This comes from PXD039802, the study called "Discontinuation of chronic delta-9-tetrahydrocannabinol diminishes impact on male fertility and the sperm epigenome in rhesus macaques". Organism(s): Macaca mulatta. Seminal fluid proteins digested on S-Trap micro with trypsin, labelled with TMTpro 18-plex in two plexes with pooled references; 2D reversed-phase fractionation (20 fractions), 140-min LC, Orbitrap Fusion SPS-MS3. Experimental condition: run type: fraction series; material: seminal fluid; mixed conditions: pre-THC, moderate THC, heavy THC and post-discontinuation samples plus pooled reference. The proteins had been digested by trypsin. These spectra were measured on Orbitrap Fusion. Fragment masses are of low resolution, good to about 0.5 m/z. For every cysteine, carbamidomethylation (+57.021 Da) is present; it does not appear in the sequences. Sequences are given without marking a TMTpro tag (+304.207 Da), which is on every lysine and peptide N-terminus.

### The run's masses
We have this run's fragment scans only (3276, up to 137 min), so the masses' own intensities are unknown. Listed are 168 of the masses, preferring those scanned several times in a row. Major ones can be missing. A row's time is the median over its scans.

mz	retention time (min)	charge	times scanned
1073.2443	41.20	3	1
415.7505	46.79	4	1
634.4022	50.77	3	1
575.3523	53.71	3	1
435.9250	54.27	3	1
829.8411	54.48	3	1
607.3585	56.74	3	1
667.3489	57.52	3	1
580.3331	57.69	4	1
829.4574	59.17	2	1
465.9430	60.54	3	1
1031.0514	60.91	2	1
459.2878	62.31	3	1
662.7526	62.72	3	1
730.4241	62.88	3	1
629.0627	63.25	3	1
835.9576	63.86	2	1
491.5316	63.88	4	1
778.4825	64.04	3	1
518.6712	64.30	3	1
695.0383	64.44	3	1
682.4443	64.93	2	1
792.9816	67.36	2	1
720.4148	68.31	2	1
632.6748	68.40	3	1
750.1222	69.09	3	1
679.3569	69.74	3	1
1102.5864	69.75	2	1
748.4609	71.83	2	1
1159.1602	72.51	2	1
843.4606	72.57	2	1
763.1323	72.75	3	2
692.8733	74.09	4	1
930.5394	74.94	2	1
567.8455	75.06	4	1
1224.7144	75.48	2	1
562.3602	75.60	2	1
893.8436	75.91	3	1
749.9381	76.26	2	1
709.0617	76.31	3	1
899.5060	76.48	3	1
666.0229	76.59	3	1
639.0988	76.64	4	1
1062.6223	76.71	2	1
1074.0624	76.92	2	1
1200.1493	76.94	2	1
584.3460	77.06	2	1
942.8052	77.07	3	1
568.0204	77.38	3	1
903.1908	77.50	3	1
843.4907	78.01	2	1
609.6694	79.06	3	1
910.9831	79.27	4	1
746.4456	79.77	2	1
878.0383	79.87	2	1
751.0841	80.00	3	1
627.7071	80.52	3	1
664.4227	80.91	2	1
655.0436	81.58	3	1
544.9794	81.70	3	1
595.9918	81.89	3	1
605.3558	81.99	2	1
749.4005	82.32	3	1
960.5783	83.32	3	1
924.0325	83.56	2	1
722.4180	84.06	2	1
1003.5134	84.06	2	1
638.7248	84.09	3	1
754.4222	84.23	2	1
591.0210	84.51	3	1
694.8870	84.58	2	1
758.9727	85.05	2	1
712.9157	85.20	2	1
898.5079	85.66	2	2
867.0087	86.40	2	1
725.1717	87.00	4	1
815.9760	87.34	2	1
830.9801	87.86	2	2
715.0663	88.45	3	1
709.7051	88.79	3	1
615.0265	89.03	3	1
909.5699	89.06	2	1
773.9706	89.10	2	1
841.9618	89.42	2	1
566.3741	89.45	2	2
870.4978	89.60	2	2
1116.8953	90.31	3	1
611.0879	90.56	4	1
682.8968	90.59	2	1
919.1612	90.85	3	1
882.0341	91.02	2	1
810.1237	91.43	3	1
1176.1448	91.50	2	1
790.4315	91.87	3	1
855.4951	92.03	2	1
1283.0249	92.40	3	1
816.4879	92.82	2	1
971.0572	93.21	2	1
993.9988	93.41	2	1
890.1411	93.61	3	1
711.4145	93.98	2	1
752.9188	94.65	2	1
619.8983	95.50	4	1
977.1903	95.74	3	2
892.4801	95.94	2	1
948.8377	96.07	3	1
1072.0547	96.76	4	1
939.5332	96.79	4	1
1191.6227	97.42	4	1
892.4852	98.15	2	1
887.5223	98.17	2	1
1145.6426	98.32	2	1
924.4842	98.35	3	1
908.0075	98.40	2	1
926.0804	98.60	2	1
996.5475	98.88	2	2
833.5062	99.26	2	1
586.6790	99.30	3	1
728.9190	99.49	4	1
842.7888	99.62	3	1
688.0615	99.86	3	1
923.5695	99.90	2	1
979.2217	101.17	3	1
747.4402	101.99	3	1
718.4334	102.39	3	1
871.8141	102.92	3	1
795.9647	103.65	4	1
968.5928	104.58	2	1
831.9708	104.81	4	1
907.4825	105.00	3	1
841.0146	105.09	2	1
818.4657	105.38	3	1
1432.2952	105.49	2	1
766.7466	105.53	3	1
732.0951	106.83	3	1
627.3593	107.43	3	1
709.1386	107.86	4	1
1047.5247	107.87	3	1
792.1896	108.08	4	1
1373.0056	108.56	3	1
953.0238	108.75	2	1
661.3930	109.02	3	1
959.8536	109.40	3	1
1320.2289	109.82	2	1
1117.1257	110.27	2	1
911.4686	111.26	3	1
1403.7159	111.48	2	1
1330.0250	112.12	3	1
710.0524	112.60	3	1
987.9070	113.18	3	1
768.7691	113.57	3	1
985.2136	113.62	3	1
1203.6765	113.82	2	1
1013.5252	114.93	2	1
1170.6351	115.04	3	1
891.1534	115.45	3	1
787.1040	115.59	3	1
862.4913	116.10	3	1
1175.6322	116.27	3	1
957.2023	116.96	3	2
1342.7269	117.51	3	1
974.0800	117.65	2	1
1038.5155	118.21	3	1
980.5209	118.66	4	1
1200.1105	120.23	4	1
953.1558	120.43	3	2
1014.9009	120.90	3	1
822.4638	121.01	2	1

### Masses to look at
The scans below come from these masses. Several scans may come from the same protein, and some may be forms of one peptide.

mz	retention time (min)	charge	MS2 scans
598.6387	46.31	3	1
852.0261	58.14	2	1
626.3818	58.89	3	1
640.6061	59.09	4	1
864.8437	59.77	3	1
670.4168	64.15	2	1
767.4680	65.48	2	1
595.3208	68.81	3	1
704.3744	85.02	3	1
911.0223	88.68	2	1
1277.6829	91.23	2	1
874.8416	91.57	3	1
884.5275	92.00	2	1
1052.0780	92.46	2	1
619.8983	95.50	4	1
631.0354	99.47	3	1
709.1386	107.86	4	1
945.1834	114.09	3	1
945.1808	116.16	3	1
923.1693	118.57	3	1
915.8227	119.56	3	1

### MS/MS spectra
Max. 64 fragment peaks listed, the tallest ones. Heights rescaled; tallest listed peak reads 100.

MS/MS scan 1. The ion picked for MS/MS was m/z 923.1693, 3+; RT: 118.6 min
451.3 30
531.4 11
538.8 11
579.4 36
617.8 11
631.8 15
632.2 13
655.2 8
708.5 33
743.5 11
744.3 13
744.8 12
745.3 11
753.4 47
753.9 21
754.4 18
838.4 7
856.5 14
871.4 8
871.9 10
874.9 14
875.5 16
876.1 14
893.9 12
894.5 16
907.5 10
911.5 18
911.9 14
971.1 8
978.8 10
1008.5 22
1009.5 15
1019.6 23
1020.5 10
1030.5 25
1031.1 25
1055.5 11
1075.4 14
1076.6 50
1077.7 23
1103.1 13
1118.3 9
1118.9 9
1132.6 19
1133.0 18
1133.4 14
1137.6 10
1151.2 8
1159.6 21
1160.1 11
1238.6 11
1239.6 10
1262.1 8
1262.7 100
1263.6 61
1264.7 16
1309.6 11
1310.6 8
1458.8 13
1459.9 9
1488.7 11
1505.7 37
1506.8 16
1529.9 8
Labelled peaks: 451.3 is y1 +K | 579.4 is y2 +Q | 708.5 is y3 +E | 894.5 is y4 +W | 1008.5 is y5 +N | 1137.6 is y6 +E | 1238.6 is y7 +T | 1309.6 is y8 +A | 1505.7 is y10 +PV | 753.4 is y10^2+ | 874.9 is y12^2+ +GW | 1118.9 is y16^2+ | 531.4 is b2 +LL | 743.5 is b4 +PD | 856.5 is b5 +I | 1019.6 is b6 +Y | 1076.6 is b7 +G | 1262.7 is b8 +W | 1458.8 is b10 +PV | 1529.9 is b11 +A | 1030.5 is b15^2+ | 1159.6 is b17^2+ +EQ | 1488.7 is y10-17 | 838.4 is b5-18 | 871.4 is b13-18^2+ | 1009.5 is y5 M+1 | 1020.5 is b6 M+1 | 1077.7 is b7 M+1 | 1239.6 is y7 M+1 | 1263.6 is b8 M+1 | 1310.6 is y8 M+1 | 1459.9 is b10 M+1 | 1506.8 is y10 M+1
Plausible peptides: {"LLPDIYGWPVATENWEQK": "99%"}
Source protein: Neprilysin (MME, F7H3Y6)

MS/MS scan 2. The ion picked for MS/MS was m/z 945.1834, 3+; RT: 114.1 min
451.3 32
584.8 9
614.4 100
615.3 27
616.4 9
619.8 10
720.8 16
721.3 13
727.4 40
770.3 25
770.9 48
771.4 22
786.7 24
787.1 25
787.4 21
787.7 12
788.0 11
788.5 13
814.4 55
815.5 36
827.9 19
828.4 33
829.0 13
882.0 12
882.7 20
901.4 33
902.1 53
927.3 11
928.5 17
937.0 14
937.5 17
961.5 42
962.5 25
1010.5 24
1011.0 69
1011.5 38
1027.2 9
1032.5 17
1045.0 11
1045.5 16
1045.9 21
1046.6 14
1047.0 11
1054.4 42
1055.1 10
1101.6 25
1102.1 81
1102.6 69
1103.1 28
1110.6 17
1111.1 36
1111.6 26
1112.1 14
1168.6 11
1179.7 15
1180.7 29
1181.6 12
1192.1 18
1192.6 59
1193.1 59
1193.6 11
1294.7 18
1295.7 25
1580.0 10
Labelled peaks: 451.3 is y1 +K | 614.4 is y2 +Y | 727.4 is y3 +L | 961.5 is y5 +FS | 1032.5 is y6 +A | 1179.7 is y7 +F | 1294.7 is y8 +D | 1168.6 is b9 | 584.8 is b9^2+ | 720.8 is b12^2+ +SAN | 770.3 is b13^2+ +V | 828.4 is b14^2+ +D | 901.4 is b15^2+ +F | 937.5 is b16^2+ +A | 1054.4 is b18^2+ +FS | 1111.1 is b19^2+ +L | 1192.6 is b20^2+ +Y | 1045.0 is b18-18^2+ | 1101.6 is b19-18^2+ | 814.4 is y4 or b5 | 1010.5 is y16^2+ or b17^2+ | 615.3 is y2 M+1 | 962.5 is y5 M+1
Plausible peptides: {"GTHVDLGLASANVDFAFSLYK": "99%"}
Source protein: Serpin family A member 3 (SERPINA3, F6SL92)

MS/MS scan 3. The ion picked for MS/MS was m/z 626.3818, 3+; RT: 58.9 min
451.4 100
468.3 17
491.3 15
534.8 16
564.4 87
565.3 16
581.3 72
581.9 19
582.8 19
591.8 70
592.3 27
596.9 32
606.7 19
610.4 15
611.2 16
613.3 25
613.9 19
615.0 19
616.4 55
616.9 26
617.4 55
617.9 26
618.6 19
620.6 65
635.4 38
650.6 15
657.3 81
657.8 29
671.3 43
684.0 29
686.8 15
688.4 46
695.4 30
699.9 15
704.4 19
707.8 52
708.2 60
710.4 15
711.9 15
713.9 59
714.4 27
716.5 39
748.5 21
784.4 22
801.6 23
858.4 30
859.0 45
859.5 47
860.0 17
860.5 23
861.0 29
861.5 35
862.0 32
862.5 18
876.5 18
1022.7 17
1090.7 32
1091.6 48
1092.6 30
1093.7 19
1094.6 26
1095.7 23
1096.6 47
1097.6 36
Labelled peaks: 451.4 is y1 +K | 564.4 is y2 +L | 695.4 is y3 +M | 581.3 is y8^2+ | 716.5 is b4 | 491.3 is b7^2+ +PPA | 534.8 is b8^2+ +S | 591.8 is b9^2+ +N | 657.3 is b10^2+ +M | 713.9 is b11^2+ +L | 620.6 is precursor-18^3+ | 565.3 is y2 M+1
Plausible peptides: {"RGVVPPASNMLK": "99%"}
Source protein: Cysteine-rich secretory protein 1 (CRISP1, Q9XSD3)

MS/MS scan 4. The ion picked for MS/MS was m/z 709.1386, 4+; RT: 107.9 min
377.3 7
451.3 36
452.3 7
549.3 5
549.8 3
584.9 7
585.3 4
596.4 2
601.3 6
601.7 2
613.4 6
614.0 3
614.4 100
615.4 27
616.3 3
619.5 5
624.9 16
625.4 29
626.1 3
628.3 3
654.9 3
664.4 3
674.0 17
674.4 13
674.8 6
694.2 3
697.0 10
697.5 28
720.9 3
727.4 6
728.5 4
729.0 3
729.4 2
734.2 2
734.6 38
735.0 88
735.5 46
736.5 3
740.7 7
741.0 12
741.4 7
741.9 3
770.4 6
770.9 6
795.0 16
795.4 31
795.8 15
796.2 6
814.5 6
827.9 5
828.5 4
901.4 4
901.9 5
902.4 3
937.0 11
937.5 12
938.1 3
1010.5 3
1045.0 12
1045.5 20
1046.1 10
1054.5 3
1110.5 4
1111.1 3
Same neutral mass as scan 2, in a different charge state, but 6 min earlier. The peaks in common include that scan's b12^2+, b16^2+, y1, y2 and y3.
Labelled peaks: 451.3 is y1 +K | 614.4 is y2 +Y | 727.4 is y3 +L | 697.5 is y9^2+ | 628.3 is b10^2+ | 720.9 is b12^2+ +AN | 827.9 is b14^2+ +VD | 937.5 is b16^2+ +FA | 1110.5 is b19^2+ +FSL | 596.4 is y2-18 | 1045.0 is b18-18^2+ | 452.3 is y1 M+1 | 615.4 is y2 M+1 | 728.5 is y3 M+1
Plausible peptides: {"GTHVDLGLASANVDFAFSLYK": "99%"}
Source protein: Serpin family A member 3 (SERPINA3, F6SL92)

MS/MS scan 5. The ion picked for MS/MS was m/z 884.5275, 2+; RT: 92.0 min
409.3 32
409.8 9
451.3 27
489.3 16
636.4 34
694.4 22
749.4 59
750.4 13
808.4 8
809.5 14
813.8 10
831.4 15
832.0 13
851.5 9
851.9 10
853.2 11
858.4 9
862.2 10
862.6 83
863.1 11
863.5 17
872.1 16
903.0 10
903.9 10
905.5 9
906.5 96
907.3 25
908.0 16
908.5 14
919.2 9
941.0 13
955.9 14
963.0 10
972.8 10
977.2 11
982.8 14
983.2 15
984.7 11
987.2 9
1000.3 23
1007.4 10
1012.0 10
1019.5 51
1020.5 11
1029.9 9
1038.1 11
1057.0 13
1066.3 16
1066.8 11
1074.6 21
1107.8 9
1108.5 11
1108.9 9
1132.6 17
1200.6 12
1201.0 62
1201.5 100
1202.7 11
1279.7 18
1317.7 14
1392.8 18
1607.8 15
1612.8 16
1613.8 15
Labelled peaks: 451.3 is y1 +K | 694.4 is y3 +QD | 809.5 is y4 +D | 906.5 is y5 +P | 1019.5 is y6 +L | 1132.6 is y7 +I | 1279.7 is y8 +F | 1392.8 is y9 +L | 489.3 is b2 +AL | 636.4 is b3 +F | 749.4 is b4 +I | 862.6 is b5 +L | 1074.6 is b7 +PD | 1317.7 is b9 +QD | 750.4 is b4 M+1 | 907.3 is y5 M+1 | 1020.5 is y6 M+1
Plausible peptides: {"ALFILPDQDK": "99%"}
Source protein: Serpin family A member 3 (SERPINA3, F6SL92)

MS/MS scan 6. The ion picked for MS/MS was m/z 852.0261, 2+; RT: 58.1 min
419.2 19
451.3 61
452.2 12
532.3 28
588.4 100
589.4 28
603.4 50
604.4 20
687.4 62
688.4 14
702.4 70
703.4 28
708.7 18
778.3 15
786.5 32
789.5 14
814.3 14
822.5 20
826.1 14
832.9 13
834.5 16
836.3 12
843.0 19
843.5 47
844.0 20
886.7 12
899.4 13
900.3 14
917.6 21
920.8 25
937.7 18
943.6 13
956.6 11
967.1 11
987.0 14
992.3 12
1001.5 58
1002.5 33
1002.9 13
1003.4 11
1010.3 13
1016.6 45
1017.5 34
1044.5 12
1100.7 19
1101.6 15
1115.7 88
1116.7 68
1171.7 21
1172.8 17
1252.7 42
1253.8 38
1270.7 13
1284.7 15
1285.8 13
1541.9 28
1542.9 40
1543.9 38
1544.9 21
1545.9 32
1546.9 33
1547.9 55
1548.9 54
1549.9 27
Labelled peaks: 451.3 is y1 +K | 588.4 is y2 +H | 687.4 is y3 +V | 786.5 is y4 +V | 1001.5 is y6 +SQ | 1100.7 is y7 +V | 1171.7 is y8 +A | 1284.7 is y9 +L | 419.2 is b1 +N | 532.3 is b2 +L | 603.4 is b3 +A | 702.4 is b4 +V | 789.5 is b5 +S | 917.6 is b6 +Q | 1016.6 is b7 +V | 1115.7 is b8 +V | 1252.7 is b9 +H | 899.4 is b6-18 | 843.0 is precursor-18^2+ | 452.2 is y1 M+1 | 589.4 is y2 M+1 | 604.4 is b3 M+1 | 688.4 is y3 M+1 | 703.4 is b4 M+1 | 1002.5 is y6 M+1 | 1017.5 is b7 M+1 | 1101.6 is y7 M+1 | 1116.7 is b8 M+1 | 1172.8 is y8 M+1 | 1253.8 is b9 M+1 | 1285.8 is y9 M+1
Plausible peptides: {"NLAVSQVVHK": "99%"}
Source protein: Serpin family A member 3 (SERPINA3, F6SL92)

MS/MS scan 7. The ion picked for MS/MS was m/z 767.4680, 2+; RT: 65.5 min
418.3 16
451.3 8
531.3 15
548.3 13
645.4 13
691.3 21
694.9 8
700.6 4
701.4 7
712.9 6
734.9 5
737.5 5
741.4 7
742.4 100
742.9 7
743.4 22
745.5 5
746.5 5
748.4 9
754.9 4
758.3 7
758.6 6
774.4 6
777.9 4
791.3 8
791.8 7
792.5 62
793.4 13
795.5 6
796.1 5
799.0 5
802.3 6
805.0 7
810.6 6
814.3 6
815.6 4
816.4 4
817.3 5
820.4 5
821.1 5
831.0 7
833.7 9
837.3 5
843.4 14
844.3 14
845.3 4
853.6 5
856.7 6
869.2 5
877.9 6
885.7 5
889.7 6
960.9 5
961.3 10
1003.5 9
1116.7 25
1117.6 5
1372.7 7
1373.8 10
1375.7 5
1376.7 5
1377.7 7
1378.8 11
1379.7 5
Labelled peaks: 451.3 is y1 +K | 548.3 is y2 +P | 645.4 is y3 +P | 742.4 is y4 +P | 843.4 is y5 +T | 1003.5 is y6 +C | 1116.7 is y7 +L | 418.3 is b1 +I | 531.3 is b2 +L | 691.3 is b3 +C | 792.5 is b4 +T | 774.4 is b4-18 | 793.4 is b4 M+1 | 1117.6 is y7 M+1
Plausible peptides: {"ILCTPPPK": "99%"}
Source protein: Membrane cofactor protein (EGK_01705, G7MEP5)

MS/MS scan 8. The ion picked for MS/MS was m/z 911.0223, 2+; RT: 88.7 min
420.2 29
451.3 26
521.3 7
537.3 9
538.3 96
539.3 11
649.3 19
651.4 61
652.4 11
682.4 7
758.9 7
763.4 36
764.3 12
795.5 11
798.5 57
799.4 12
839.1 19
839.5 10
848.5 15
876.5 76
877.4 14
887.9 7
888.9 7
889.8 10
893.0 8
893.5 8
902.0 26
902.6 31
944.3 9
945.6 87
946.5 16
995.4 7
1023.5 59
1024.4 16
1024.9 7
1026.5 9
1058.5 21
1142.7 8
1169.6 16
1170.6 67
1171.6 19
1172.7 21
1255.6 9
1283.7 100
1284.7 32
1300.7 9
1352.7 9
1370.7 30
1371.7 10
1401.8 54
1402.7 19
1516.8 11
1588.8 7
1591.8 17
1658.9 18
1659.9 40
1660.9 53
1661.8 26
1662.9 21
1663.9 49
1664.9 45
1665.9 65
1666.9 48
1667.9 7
Labelled peaks: 451.3 is y1 +K | 538.3 is y2 +S | 651.4 is y3 +I | 798.5 is y4 +F | 945.6 is y5 +F | 1058.5 is y6 +I | 1172.7 is y7 +N | 1300.7 is y8 +Q | 1401.8 is y9 +T | 420.2 is b1 +D | 649.3 is b3 +TQ | 763.4 is b4 +N | 876.5 is b5 +I | 1023.5 is b6 +F | 1170.6 is b7 +F | 1283.7 is b8 +I | 1370.7 is b9 +S | 1352.7 is b9-18 | 848.5 is a5 | 995.4 is a6 | 1255.6 is a8 | 902.0 is precursor-18^2+ | 539.3 is y2 M+1 | 652.4 is y3 M+1 | 764.3 is b4 M+1 | 799.4 is y4 M+1 | 877.4 is b5 M+1 | 946.5 is y5 M+1 | 1024.4 is b6 M+1 | 1171.6 is b7 M+1 | 1284.7 is b8 M+1 | 1371.7 is b9 M+1 | 1402.7 is y9 M+1
Plausible peptides: {"DTQNIFFISK": "99%"}
Source protein: Serpin family A member 3 (SERPINA3, F6SL92)

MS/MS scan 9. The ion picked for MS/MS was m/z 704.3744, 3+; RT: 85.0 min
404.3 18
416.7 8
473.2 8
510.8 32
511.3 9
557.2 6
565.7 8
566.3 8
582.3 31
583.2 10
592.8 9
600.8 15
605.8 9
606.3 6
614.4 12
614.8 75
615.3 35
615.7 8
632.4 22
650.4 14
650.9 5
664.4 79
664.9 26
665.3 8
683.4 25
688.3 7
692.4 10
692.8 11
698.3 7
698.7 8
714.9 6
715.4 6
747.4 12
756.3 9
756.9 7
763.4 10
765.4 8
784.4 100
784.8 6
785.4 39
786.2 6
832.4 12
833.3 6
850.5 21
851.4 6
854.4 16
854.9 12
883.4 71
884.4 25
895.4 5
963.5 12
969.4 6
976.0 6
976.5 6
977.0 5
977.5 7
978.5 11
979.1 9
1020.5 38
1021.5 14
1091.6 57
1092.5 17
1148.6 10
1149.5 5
Labelled peaks: 582.3 is y4 | 683.4 is y5 +T | 784.4 is y6 +T | 883.4 is y7 +V | 1020.5 is y8 +H | 510.8 is y8^2+ | 1148.6 is y9 +Q | 854.4 is y14^2+ | 404.3 is b1 +V | 632.4 is b3 +PM | 763.4 is b4 +M | 850.5 is b5 +S | 963.5 is b6 +L | 1091.6 is b7 +Q | 614.8 is b8^2+ +H | 664.4 is b9^2+ +V | 714.9 is b10^2+ +T | 765.4 is b11^2+ +T | 895.4 is b13^2+ +PY | 565.7 is y9-18^2+ | 832.4 is b5-18 | 605.8 is b8-18^2+ | 698.7 is precursor-18^3+ | 583.2 is y4 M+1 | 833.3 is b5-18 M+1 | 851.4 is b5 M+1 | 884.4 is y7 M+1 | 1021.5 is y8 M+1 | 1092.5 is b7 M+1 | 1149.5 is y9 M+1
Plausible peptides: {"VPMMSLQHVTTPYFR": "99%"}
Source protein: Serpin family A member 3 (SERPINA3, F6SL92)

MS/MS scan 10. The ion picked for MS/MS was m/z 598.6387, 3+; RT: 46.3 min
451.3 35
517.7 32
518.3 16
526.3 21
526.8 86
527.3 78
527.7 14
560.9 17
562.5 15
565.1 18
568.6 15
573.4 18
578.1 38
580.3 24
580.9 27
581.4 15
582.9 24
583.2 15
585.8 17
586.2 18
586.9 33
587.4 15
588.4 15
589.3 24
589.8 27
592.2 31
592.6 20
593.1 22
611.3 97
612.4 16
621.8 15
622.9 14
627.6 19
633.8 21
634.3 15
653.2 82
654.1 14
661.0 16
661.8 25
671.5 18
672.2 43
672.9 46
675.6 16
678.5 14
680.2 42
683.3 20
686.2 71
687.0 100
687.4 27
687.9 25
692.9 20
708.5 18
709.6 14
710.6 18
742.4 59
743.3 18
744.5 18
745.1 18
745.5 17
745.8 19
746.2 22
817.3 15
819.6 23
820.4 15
Labelled peaks: 451.3 is y1 +K | 611.3 is y2 +C | 742.4 is y3 +M | 573.4 is b2 +HM | 526.8 is b6^2+ | 592.2 is b7^2+ +M | 672.2 is b8^2+ +C | 612.4 is y2 M+1 | 743.3 is y3 M+1
Plausible peptides: {"HMYSTQMCK": "90%"}
Source protein: Prostate and testis expressed 4 (PATE4, G7NCX6)

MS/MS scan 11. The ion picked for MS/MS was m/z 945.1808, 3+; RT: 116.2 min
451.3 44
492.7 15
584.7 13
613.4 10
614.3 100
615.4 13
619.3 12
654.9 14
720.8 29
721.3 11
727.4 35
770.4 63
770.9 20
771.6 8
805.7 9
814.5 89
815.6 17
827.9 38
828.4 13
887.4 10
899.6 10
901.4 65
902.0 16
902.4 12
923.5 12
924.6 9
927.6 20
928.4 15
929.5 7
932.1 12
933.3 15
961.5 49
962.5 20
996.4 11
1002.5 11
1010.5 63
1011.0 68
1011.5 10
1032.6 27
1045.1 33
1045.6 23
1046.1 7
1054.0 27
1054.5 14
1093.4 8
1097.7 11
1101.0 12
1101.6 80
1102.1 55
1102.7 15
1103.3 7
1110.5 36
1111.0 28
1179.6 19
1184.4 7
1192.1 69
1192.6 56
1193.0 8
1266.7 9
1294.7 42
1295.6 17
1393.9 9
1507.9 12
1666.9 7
The same neutral mass as scan 4, in a different charge state, but 8 min later. Shared peaks include that scan's b12^2+, b14^2+, b19^2+, y1, y2 and y3.
Labelled peaks: 451.3 is y1 +K | 614.3 is y2 +Y | 727.4 is y3 +L | 961.5 is y5 +FS | 1032.6 is y6 +A | 1179.6 is y7 +F | 1294.7 is y8 +D | 1393.9 is y9 +V | 1507.9 is y10 +N | 927.6 is b6 | 492.7 is b7^2+ +G | 1097.7 is b8 +L | 584.7 is b9^2+ +A | 720.8 is b12^2+ +SAN | 770.4 is b13^2+ +V | 827.9 is b14^2+ +D | 901.4 is b15^2+ +F | 1054.0 is b18^2+ +AFS | 1110.5 is b19^2+ +L | 1192.1 is b20^2+ +Y | 619.3 is b10-18^2+ | 654.9 is b11-18^2+ | 1045.1 is b18-18^2+ | 1101.6 is b19-18^2+ | 899.6 is a6 | 814.5 is y4 or b5 | 1010.5 is y16^2+ or b17^2+ | 615.4 is y2 M+1 | 928.4 is b6 M+1 | 962.5 is y5 M+1 | 1295.6 is y8 M+1
Plausible peptides: {"GTHVDLGLASANVDFAFSLYK": "99%"}
Source protein: Serpin family A member 3 (SERPINA3, F6SL92)

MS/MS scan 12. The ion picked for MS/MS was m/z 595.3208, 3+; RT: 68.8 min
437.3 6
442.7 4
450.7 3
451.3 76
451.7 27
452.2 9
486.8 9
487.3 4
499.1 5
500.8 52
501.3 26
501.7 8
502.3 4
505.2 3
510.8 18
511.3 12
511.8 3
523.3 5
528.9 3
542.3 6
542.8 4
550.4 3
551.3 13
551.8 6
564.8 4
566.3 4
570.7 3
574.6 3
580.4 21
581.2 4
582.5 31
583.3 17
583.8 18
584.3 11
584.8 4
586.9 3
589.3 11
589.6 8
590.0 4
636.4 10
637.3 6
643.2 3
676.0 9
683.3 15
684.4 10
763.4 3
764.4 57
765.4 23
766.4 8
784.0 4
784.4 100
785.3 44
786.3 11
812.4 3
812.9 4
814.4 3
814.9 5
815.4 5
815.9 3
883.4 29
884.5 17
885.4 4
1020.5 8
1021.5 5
Relative to scan 9, the neutral mass is about 327.16 Da lighter. Shared peaks include scan 9's y4, y5, y6, y7, y8 and y8^2+. Shifted by that mass, divided by the ion's charge: scan 9's b5 to 523.3 (b2 here), b6 to 636.4 (b3 here), b7 to 764.4 (b4 here), b8^2+ to 451.3 (b5^2+ here), b9^2+ to 500.8 (b6^2+ here).
Labelled peaks: 582.5 is y4 | 683.3 is y5 +T | 784.4 is y6 +T | 883.4 is y7 +V | 1020.5 is y8 +H | 510.8 is y8^2+ | 523.3 is b2 +MS | 636.4 is b3 +L | 764.4 is b4 +Q | 451.3 is b5^2+ +H | 500.8 is b6^2+ +V | 551.3 is b7^2+ +T | 505.2 is b2-18 | 589.3 is precursor-18^3+ | 765.4 is b4 M+1 | 785.3 is y6 M+1 | 1021.5 is y8 M+1
Plausible peptides: {"MSLQHVTTPYFR": "99%"}
Source protein: Serpin family A member 3 (SERPINA3, F6SL92)

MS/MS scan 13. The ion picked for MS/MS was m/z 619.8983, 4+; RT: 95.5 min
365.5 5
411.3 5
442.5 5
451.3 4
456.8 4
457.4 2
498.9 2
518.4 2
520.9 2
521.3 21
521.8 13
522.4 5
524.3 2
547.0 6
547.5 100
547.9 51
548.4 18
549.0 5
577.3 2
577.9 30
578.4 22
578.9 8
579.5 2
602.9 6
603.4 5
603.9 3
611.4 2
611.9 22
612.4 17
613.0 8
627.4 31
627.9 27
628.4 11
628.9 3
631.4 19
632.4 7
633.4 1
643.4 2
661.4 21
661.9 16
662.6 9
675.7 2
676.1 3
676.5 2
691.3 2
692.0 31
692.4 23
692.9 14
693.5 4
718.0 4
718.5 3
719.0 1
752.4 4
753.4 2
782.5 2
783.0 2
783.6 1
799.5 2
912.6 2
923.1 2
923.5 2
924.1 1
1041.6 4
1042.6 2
Labelled peaks: 451.3 is y1 +K | 547.5 is y4^2+ +PIK | 611.9 is y5^2+ +E | 661.4 is y6^2+ +V | 718.0 is y7^2+ +L | 631.4 is b3 +NVI | 799.5 is b5 +PA | 1041.6 is b7 +LE | 521.3 is b7^2+ | 577.9 is b8^2+ +L | 627.4 is b9^2+ +V | 692.0 is b10^2+ +E | 603.4 is a3 | 632.4 is b3 M+1 | 1042.6 is b7 M+1
Plausible peptides: {"NVIPALELVEPIKK picked at isotope +1": "99%"}
Source protein: Prosaposin (EGK_19750, G7N278)

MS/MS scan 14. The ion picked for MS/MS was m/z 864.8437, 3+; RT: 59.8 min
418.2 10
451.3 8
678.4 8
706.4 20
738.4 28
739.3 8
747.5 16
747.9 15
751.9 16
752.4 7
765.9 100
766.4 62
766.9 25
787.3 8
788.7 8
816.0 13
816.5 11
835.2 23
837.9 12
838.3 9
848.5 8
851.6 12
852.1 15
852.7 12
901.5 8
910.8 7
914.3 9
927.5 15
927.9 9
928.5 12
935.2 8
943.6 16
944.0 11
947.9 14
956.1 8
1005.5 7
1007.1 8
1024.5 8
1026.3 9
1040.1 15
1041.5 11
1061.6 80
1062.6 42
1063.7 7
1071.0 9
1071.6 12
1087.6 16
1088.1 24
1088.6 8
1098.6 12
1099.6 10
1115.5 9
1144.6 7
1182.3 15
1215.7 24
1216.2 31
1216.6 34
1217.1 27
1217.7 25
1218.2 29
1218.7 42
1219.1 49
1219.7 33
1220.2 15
Labelled peaks: 451.3 is y1 +K | 738.4 is y4 +GTE | 1061.6 is y7 +PLL | 747.5 is y8^2+ +K | 816.0 is y9^2+ +H | 1088.1 is y15^2+ | 418.2 is b1 +I | 706.4 is b4 +GAC | 1098.6 is b8 | 765.9 is b9^2+ +K | 927.5 is b12^2+ +PLL | 956.1 is b13^2+ +G | 1071.0 is b15^2+ +TE | 851.6 is y5 or y10^2+ | 943.6 is y12^2+ or b7-18 | 739.3 is y4 M+1 | 1062.6 is y7 M+1 | 1099.6 is b8 M+1
Plausible peptides: {"IGACPSAHKPLLGTEK picked at isotope +1": "99%"}
Source protein: Prosaposin (EGK_19750, G7N278)

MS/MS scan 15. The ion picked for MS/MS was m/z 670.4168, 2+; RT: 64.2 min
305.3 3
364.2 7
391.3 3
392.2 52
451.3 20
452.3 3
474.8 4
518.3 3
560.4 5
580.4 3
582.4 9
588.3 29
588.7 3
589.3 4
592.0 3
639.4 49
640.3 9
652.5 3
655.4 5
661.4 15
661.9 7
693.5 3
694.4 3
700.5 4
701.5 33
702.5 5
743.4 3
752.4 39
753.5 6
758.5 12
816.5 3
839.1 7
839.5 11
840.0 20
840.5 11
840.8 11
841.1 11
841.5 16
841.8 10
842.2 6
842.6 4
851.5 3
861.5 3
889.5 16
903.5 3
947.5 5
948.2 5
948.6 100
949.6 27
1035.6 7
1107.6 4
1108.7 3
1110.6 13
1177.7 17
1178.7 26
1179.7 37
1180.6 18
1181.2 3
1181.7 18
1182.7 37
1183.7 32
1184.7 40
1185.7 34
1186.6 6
Labelled peaks: 451.3 is y1 +K | 582.4 is y2 +M | 639.4 is y3 +G | 752.4 is y4 +L | 851.5 is y5 +V | 948.6 is y6 +P | 474.8 is y6^2+ | 392.2 is b1 +S | 588.3 is b3 +PV | 701.5 is b4 +L | 758.5 is b5 +G | 889.5 is b6 +M | 364.2 is a1 | 560.4 is a3 | 861.5 is a6 | 661.4 is precursor-18^2+ | 452.3 is y1 M+1 | 640.3 is y3 M+1 | 702.5 is b4 M+1 | 753.5 is y4 M+1 | 949.6 is y6 M+1
Plausible peptides: {"SPVLGMK": "99%"}
Source protein: Prosaposin (EGK_19750, G7N278)

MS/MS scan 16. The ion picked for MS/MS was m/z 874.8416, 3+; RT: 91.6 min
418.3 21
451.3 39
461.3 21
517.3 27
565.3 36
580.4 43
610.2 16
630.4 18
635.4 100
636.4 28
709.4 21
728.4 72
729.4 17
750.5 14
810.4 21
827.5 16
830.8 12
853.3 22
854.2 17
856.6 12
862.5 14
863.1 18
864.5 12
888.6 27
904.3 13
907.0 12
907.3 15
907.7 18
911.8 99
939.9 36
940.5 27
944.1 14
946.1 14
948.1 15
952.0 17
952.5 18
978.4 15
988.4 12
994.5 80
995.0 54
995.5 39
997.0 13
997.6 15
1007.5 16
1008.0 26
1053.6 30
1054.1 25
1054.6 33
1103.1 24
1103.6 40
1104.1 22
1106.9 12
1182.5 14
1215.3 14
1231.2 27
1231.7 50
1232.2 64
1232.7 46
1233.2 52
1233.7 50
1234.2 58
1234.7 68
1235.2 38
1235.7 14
Labelled peaks: 451.3 is y1 +K | 635.4 is y3 +PS | 750.5 is y4 +D | 911.8 is y13^2+ | 939.9 is y14^2+ +G | 997.0 is y15^2+ +N | 1053.6 is y16^2+ +I | 1103.6 is y17^2+ +V | 418.3 is b1 +L | 517.3 is b2 +V | 630.4 is b3 +I | 888.6 is b6 +NGS | 994.5 is b15^2+ | 636.4 is y3 M+1
Plausible peptides: {"LVINGSPITIFQERDPSK": "99%"}
Source protein: Glyceraldehyde-3-phosphate dehydrogenase (GAPDH, I2CWU4)

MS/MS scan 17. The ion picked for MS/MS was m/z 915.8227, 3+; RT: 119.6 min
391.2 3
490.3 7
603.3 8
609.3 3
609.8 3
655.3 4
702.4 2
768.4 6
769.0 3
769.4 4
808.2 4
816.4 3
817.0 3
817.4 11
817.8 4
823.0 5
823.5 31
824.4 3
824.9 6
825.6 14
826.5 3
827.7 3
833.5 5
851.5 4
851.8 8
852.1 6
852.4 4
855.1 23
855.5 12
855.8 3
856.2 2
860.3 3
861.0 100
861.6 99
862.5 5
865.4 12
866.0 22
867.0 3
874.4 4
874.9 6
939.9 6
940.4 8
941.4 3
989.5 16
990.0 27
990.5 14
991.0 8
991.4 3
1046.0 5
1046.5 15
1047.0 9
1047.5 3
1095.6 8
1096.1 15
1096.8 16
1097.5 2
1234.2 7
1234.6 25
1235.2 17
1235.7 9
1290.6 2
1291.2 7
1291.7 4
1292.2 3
Labelled peaks: 655.3 is y5 | 768.4 is y6 +L | 1097.5 is y9 +VMV | 824.9 is b12^2+ | 940.4 is b14^2+ +VM | 990.0 is b15^2+ +V | 1046.5 is b16^2+ +L | 1096.1 is b17^2+ +V | 1234.6 is b19^2+ +NY | 865.4 is b13-18^2+
Plausible peptides: {"ITDLIEDLDSQTVMVLVNYIF": "90%"}
Source protein: Serpin family A member 3 (SERPINA3, F6SL92)

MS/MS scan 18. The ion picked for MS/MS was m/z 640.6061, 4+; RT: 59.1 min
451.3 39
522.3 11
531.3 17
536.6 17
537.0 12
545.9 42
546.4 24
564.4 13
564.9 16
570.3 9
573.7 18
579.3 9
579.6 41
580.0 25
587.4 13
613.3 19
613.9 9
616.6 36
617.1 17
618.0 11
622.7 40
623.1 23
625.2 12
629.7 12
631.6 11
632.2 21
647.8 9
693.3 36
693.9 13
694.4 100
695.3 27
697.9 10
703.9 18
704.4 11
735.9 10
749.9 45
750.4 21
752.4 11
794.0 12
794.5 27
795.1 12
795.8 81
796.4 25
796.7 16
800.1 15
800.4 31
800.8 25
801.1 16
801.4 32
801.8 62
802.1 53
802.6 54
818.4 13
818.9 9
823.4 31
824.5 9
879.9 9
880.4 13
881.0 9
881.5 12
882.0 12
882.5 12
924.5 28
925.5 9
Labelled peaks: 451.3 is y1 +K | 694.4 is y3 +GW | 823.4 is y4 +E | 924.5 is y5 +T | 531.3 is y6^2+ +H | 693.3 is b6^2+ | 749.9 is b7^2+ +I | 818.4 is b8^2+ +H | 695.3 is y3 M+1 | 824.5 is y4 M+1 | 925.5 is y5 M+1
Plausible peptides: {"LKCNTCIHTEGWK": "99%"}
Source protein: Prostate and testis expressed 4 (PATE4, G7NCX6)

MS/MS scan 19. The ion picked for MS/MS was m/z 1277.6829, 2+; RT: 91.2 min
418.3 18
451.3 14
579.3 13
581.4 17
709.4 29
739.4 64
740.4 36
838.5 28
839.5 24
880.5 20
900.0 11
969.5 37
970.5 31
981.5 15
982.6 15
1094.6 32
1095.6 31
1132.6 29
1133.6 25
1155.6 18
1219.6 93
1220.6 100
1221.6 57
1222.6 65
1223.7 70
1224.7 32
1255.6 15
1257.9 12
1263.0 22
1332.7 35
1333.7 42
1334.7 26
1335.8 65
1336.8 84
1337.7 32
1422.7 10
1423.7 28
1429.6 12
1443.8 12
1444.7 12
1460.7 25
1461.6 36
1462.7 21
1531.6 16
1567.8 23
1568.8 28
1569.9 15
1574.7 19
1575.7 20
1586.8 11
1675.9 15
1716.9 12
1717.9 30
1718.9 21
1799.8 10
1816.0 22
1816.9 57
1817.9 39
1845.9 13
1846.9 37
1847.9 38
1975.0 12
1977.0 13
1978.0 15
Labelled peaks: 451.3 is y1 +K | 579.3 is y2 +Q | 739.4 is y3 +C | 838.5 is y4 +V | 969.5 is y5 +M | 1132.6 is y6 +Y | 1219.6 is y7 +S | 1332.7 is y8 +I | 1460.7 is y9 +Q | 1845.9 is y13 | 418.3 is b1 +I | 581.4 is b2 +Y | 709.4 is b3 +Q | 880.5 is b5 +GN | 981.5 is b6 +T | 1094.6 is b7 +L | 1222.6 is b8 +Q | 1335.8 is b9 +I | 1422.7 is b10 +S | 1716.9 is b12 +YM | 1816.0 is b13 +V | 1443.8 is y9-17 | 1567.8 is b11-18 | 1568.8 is b11-17 | 740.4 is y3 M+1 | 1133.6 is y6 M+1 | 1444.7 is y9-17 M+1 | 1569.9 is b11-17 M+1
Plausible peptides: {"IYQGNTLQISYMVCQK": "99%"}
Source protein: Prostate and testis expressed 3 (PATE3, A0A5F8A9N5)

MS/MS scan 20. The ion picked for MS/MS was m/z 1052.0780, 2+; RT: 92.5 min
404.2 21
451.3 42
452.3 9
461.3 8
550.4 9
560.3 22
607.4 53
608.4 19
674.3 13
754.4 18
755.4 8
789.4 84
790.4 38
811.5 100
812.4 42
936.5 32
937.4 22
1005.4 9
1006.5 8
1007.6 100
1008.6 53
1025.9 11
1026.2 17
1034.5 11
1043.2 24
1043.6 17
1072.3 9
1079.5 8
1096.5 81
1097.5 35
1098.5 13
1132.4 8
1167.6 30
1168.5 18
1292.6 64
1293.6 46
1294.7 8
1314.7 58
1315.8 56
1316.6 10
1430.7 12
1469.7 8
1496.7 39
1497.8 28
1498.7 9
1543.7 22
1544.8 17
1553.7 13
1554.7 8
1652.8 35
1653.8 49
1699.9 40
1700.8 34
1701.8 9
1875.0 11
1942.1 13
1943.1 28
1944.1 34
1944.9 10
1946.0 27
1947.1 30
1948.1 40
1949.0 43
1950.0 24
Labelled peaks: 451.3 is y1 +K | 550.4 is y2 +V | 607.4 is y3 +G | 754.4 is y4 +F | 811.5 is y5 +G | 1007.6 is y7 +PV | 1167.6 is y8 +C | 1314.7 is y9 +F | 1543.7 is y11 +ND | 1699.9 is y13 +GV | 404.2 is b1 +V | 461.3 is b2 +G | 560.3 is b3 +V | 674.3 is b4 +N | 789.4 is b5 +D | 936.5 is b6 +F | 1096.5 is b7 +C | 1292.6 is b9 +PV | 1496.7 is b11 +GF | 1553.7 is b12 +G | 1652.8 is b13 +V | 1079.5 is b7-17 | 1043.2 is precursor-18^2+ | 452.3 is y1 M+1 | 608.4 is y3 M+1 | 755.4 is y4 M+1 | 790.4 is b5 M+1 | 812.4 is y5 M+1 | 937.4 is b6 M+1 | 1008.6 is y7 M+1 | 1097.5 is b7 M+1 | 1168.5 is y8 M+1 | 1293.6 is b9 M+1 | 1315.8 is y9 M+1 | 1497.8 is b11 M+1 | 1544.8 is y11 M+1 | 1554.7 is b12 M+1 | 1700.8 is y13 M+1
Plausible peptides: {"VGVNDFCPVGFGVK": "99%"}
Source protein: Biglycan (BGN, F7ESZ3)

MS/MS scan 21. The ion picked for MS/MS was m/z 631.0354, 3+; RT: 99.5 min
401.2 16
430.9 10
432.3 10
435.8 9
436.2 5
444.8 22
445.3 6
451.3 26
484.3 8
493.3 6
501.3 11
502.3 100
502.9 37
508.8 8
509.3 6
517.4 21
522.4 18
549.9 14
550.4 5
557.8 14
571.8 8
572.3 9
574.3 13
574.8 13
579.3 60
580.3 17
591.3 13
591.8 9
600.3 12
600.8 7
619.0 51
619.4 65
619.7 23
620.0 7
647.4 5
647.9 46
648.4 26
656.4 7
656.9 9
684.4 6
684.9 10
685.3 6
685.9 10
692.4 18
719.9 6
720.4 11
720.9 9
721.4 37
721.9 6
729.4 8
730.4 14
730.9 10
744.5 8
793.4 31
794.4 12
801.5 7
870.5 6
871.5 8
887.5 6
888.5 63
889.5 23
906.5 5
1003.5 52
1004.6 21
Relative to scan 16, the neutral mass is about 731.42 Da lighter. The peaks in common include scan 16's b2 and b6. Moved by the same mass, divided by the ion's charge: that scan's y14^2+ to 574.3 (y10^2+ here).
Labelled peaks: 432.3 is y3 +QER | 579.3 is y4 +F | 692.4 is y5 +I | 793.4 is y6 +T | 906.5 is y7 +I | 1003.5 is y8 +P | 502.3 is y8^2+ | 574.3 is y10^2+ +GS | 517.4 is b2 +LV | 744.5 is b4 +IN | 801.5 is b5 +G | 888.5 is b6 +S | 549.9 is b8^2+ +PI | 600.3 is b9^2+ +T | 656.9 is b10^2+ +I | 730.4 is b11^2+ +F | 870.5 is b6-18 | 871.5 is b6-17 | 484.3 is b7-18^2+ | 591.3 is b9-18^2+ | 647.9 is b10-18^2+ | 721.4 is b11-18^2+ | 444.8 is y7-18^2+ or b6^2+ | 580.3 is y4 M+1 | 794.4 is y6 M+1 | 889.5 is b6 M+1 | 1004.6 is y8 M+1
Plausible peptides: {"LVINGSPITIFQER": "99%"}
Source protein: Glyceraldehyde-3-phosphate dehydrogenase (GAPDH, I2CWU4)

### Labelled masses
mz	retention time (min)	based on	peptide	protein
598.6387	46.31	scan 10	HMYSTQMCK	PATE4
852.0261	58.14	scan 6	NLAVSQVVHK	SERPINA3
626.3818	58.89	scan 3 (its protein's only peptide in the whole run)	RGVVPPASNMLK	CRISP1 (rests on one peptide)
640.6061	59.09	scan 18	LKCNTCIHTEGWK	PATE4
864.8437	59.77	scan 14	IGACPSAHKPLLGTEK picked at isotope +1	Prosaposin (G7N278)
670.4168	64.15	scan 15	SPVLGMK	Prosaposin (G7N278)
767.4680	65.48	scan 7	ILCTPPPK	Membrane cofactor protein (G7MEP5)
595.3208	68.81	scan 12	MSLQHVTTPYFR	SERPINA3
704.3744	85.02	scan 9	VPMMSLQHVTTPYFR	SERPINA3
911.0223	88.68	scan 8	DTQNIFFISK	SERPINA3
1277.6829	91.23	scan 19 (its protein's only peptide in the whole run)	IYQGNTLQISYMVCQK	PATE3 (rests on one peptide)
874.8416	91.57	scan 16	LVINGSPITIFQERDPSK	GAPDH
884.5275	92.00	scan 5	ALFILPDQDK	SERPINA3
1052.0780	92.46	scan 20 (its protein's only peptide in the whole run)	VGVNDFCPVGFGVK	BGN (rests on one peptide)
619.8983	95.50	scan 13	NVIPALELVEPIKK picked at isotope +1	Prosaposin (G7N278)
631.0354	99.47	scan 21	LVINGSPITIFQER	GAPDH
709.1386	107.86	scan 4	GTHVDLGLASANVDFAFSLYK	SERPINA3
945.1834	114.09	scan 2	GTHVDLGLASANVDFAFSLYK	SERPINA3
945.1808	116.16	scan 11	GTHVDLGLASANVDFAFSLYK	SERPINA3
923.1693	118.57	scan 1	LLPDIYGWPVATENWEQK	MME
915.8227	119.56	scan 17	ITDLIEDLDSQTVMVLVNYIF	SERPINA3

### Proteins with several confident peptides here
- Scans 2, 4, 5, 6, 8, 9, 11, 12 and 17: 7 peptides of Serpin family A member 3 (SERPINA3, F6SL92). These scans cover residues 42-62, 192-212, 241-255, 274-283, 351-360 and 407-416 of its 423 residues.
- Scans 10 and 18: 2 peptides of Prostate and testis expressed 4 (PATE4, G7NCX6). These scans cover residues 23-35 and 62-70 of its 98 residues.
- Scans 13, 14 and 15: 3 peptides of Prosaposin (EGK_19750, G7N278). These scans cover residues 17-23, 291-304 and 479-494 of its 562 residues.
- Scans 16 and 21: 2 peptides of Glyceraldehyde-3-phosphate dehydrogenase (GAPDH, I2CWU4). These scans cover residues 67-84 of its 335 residues.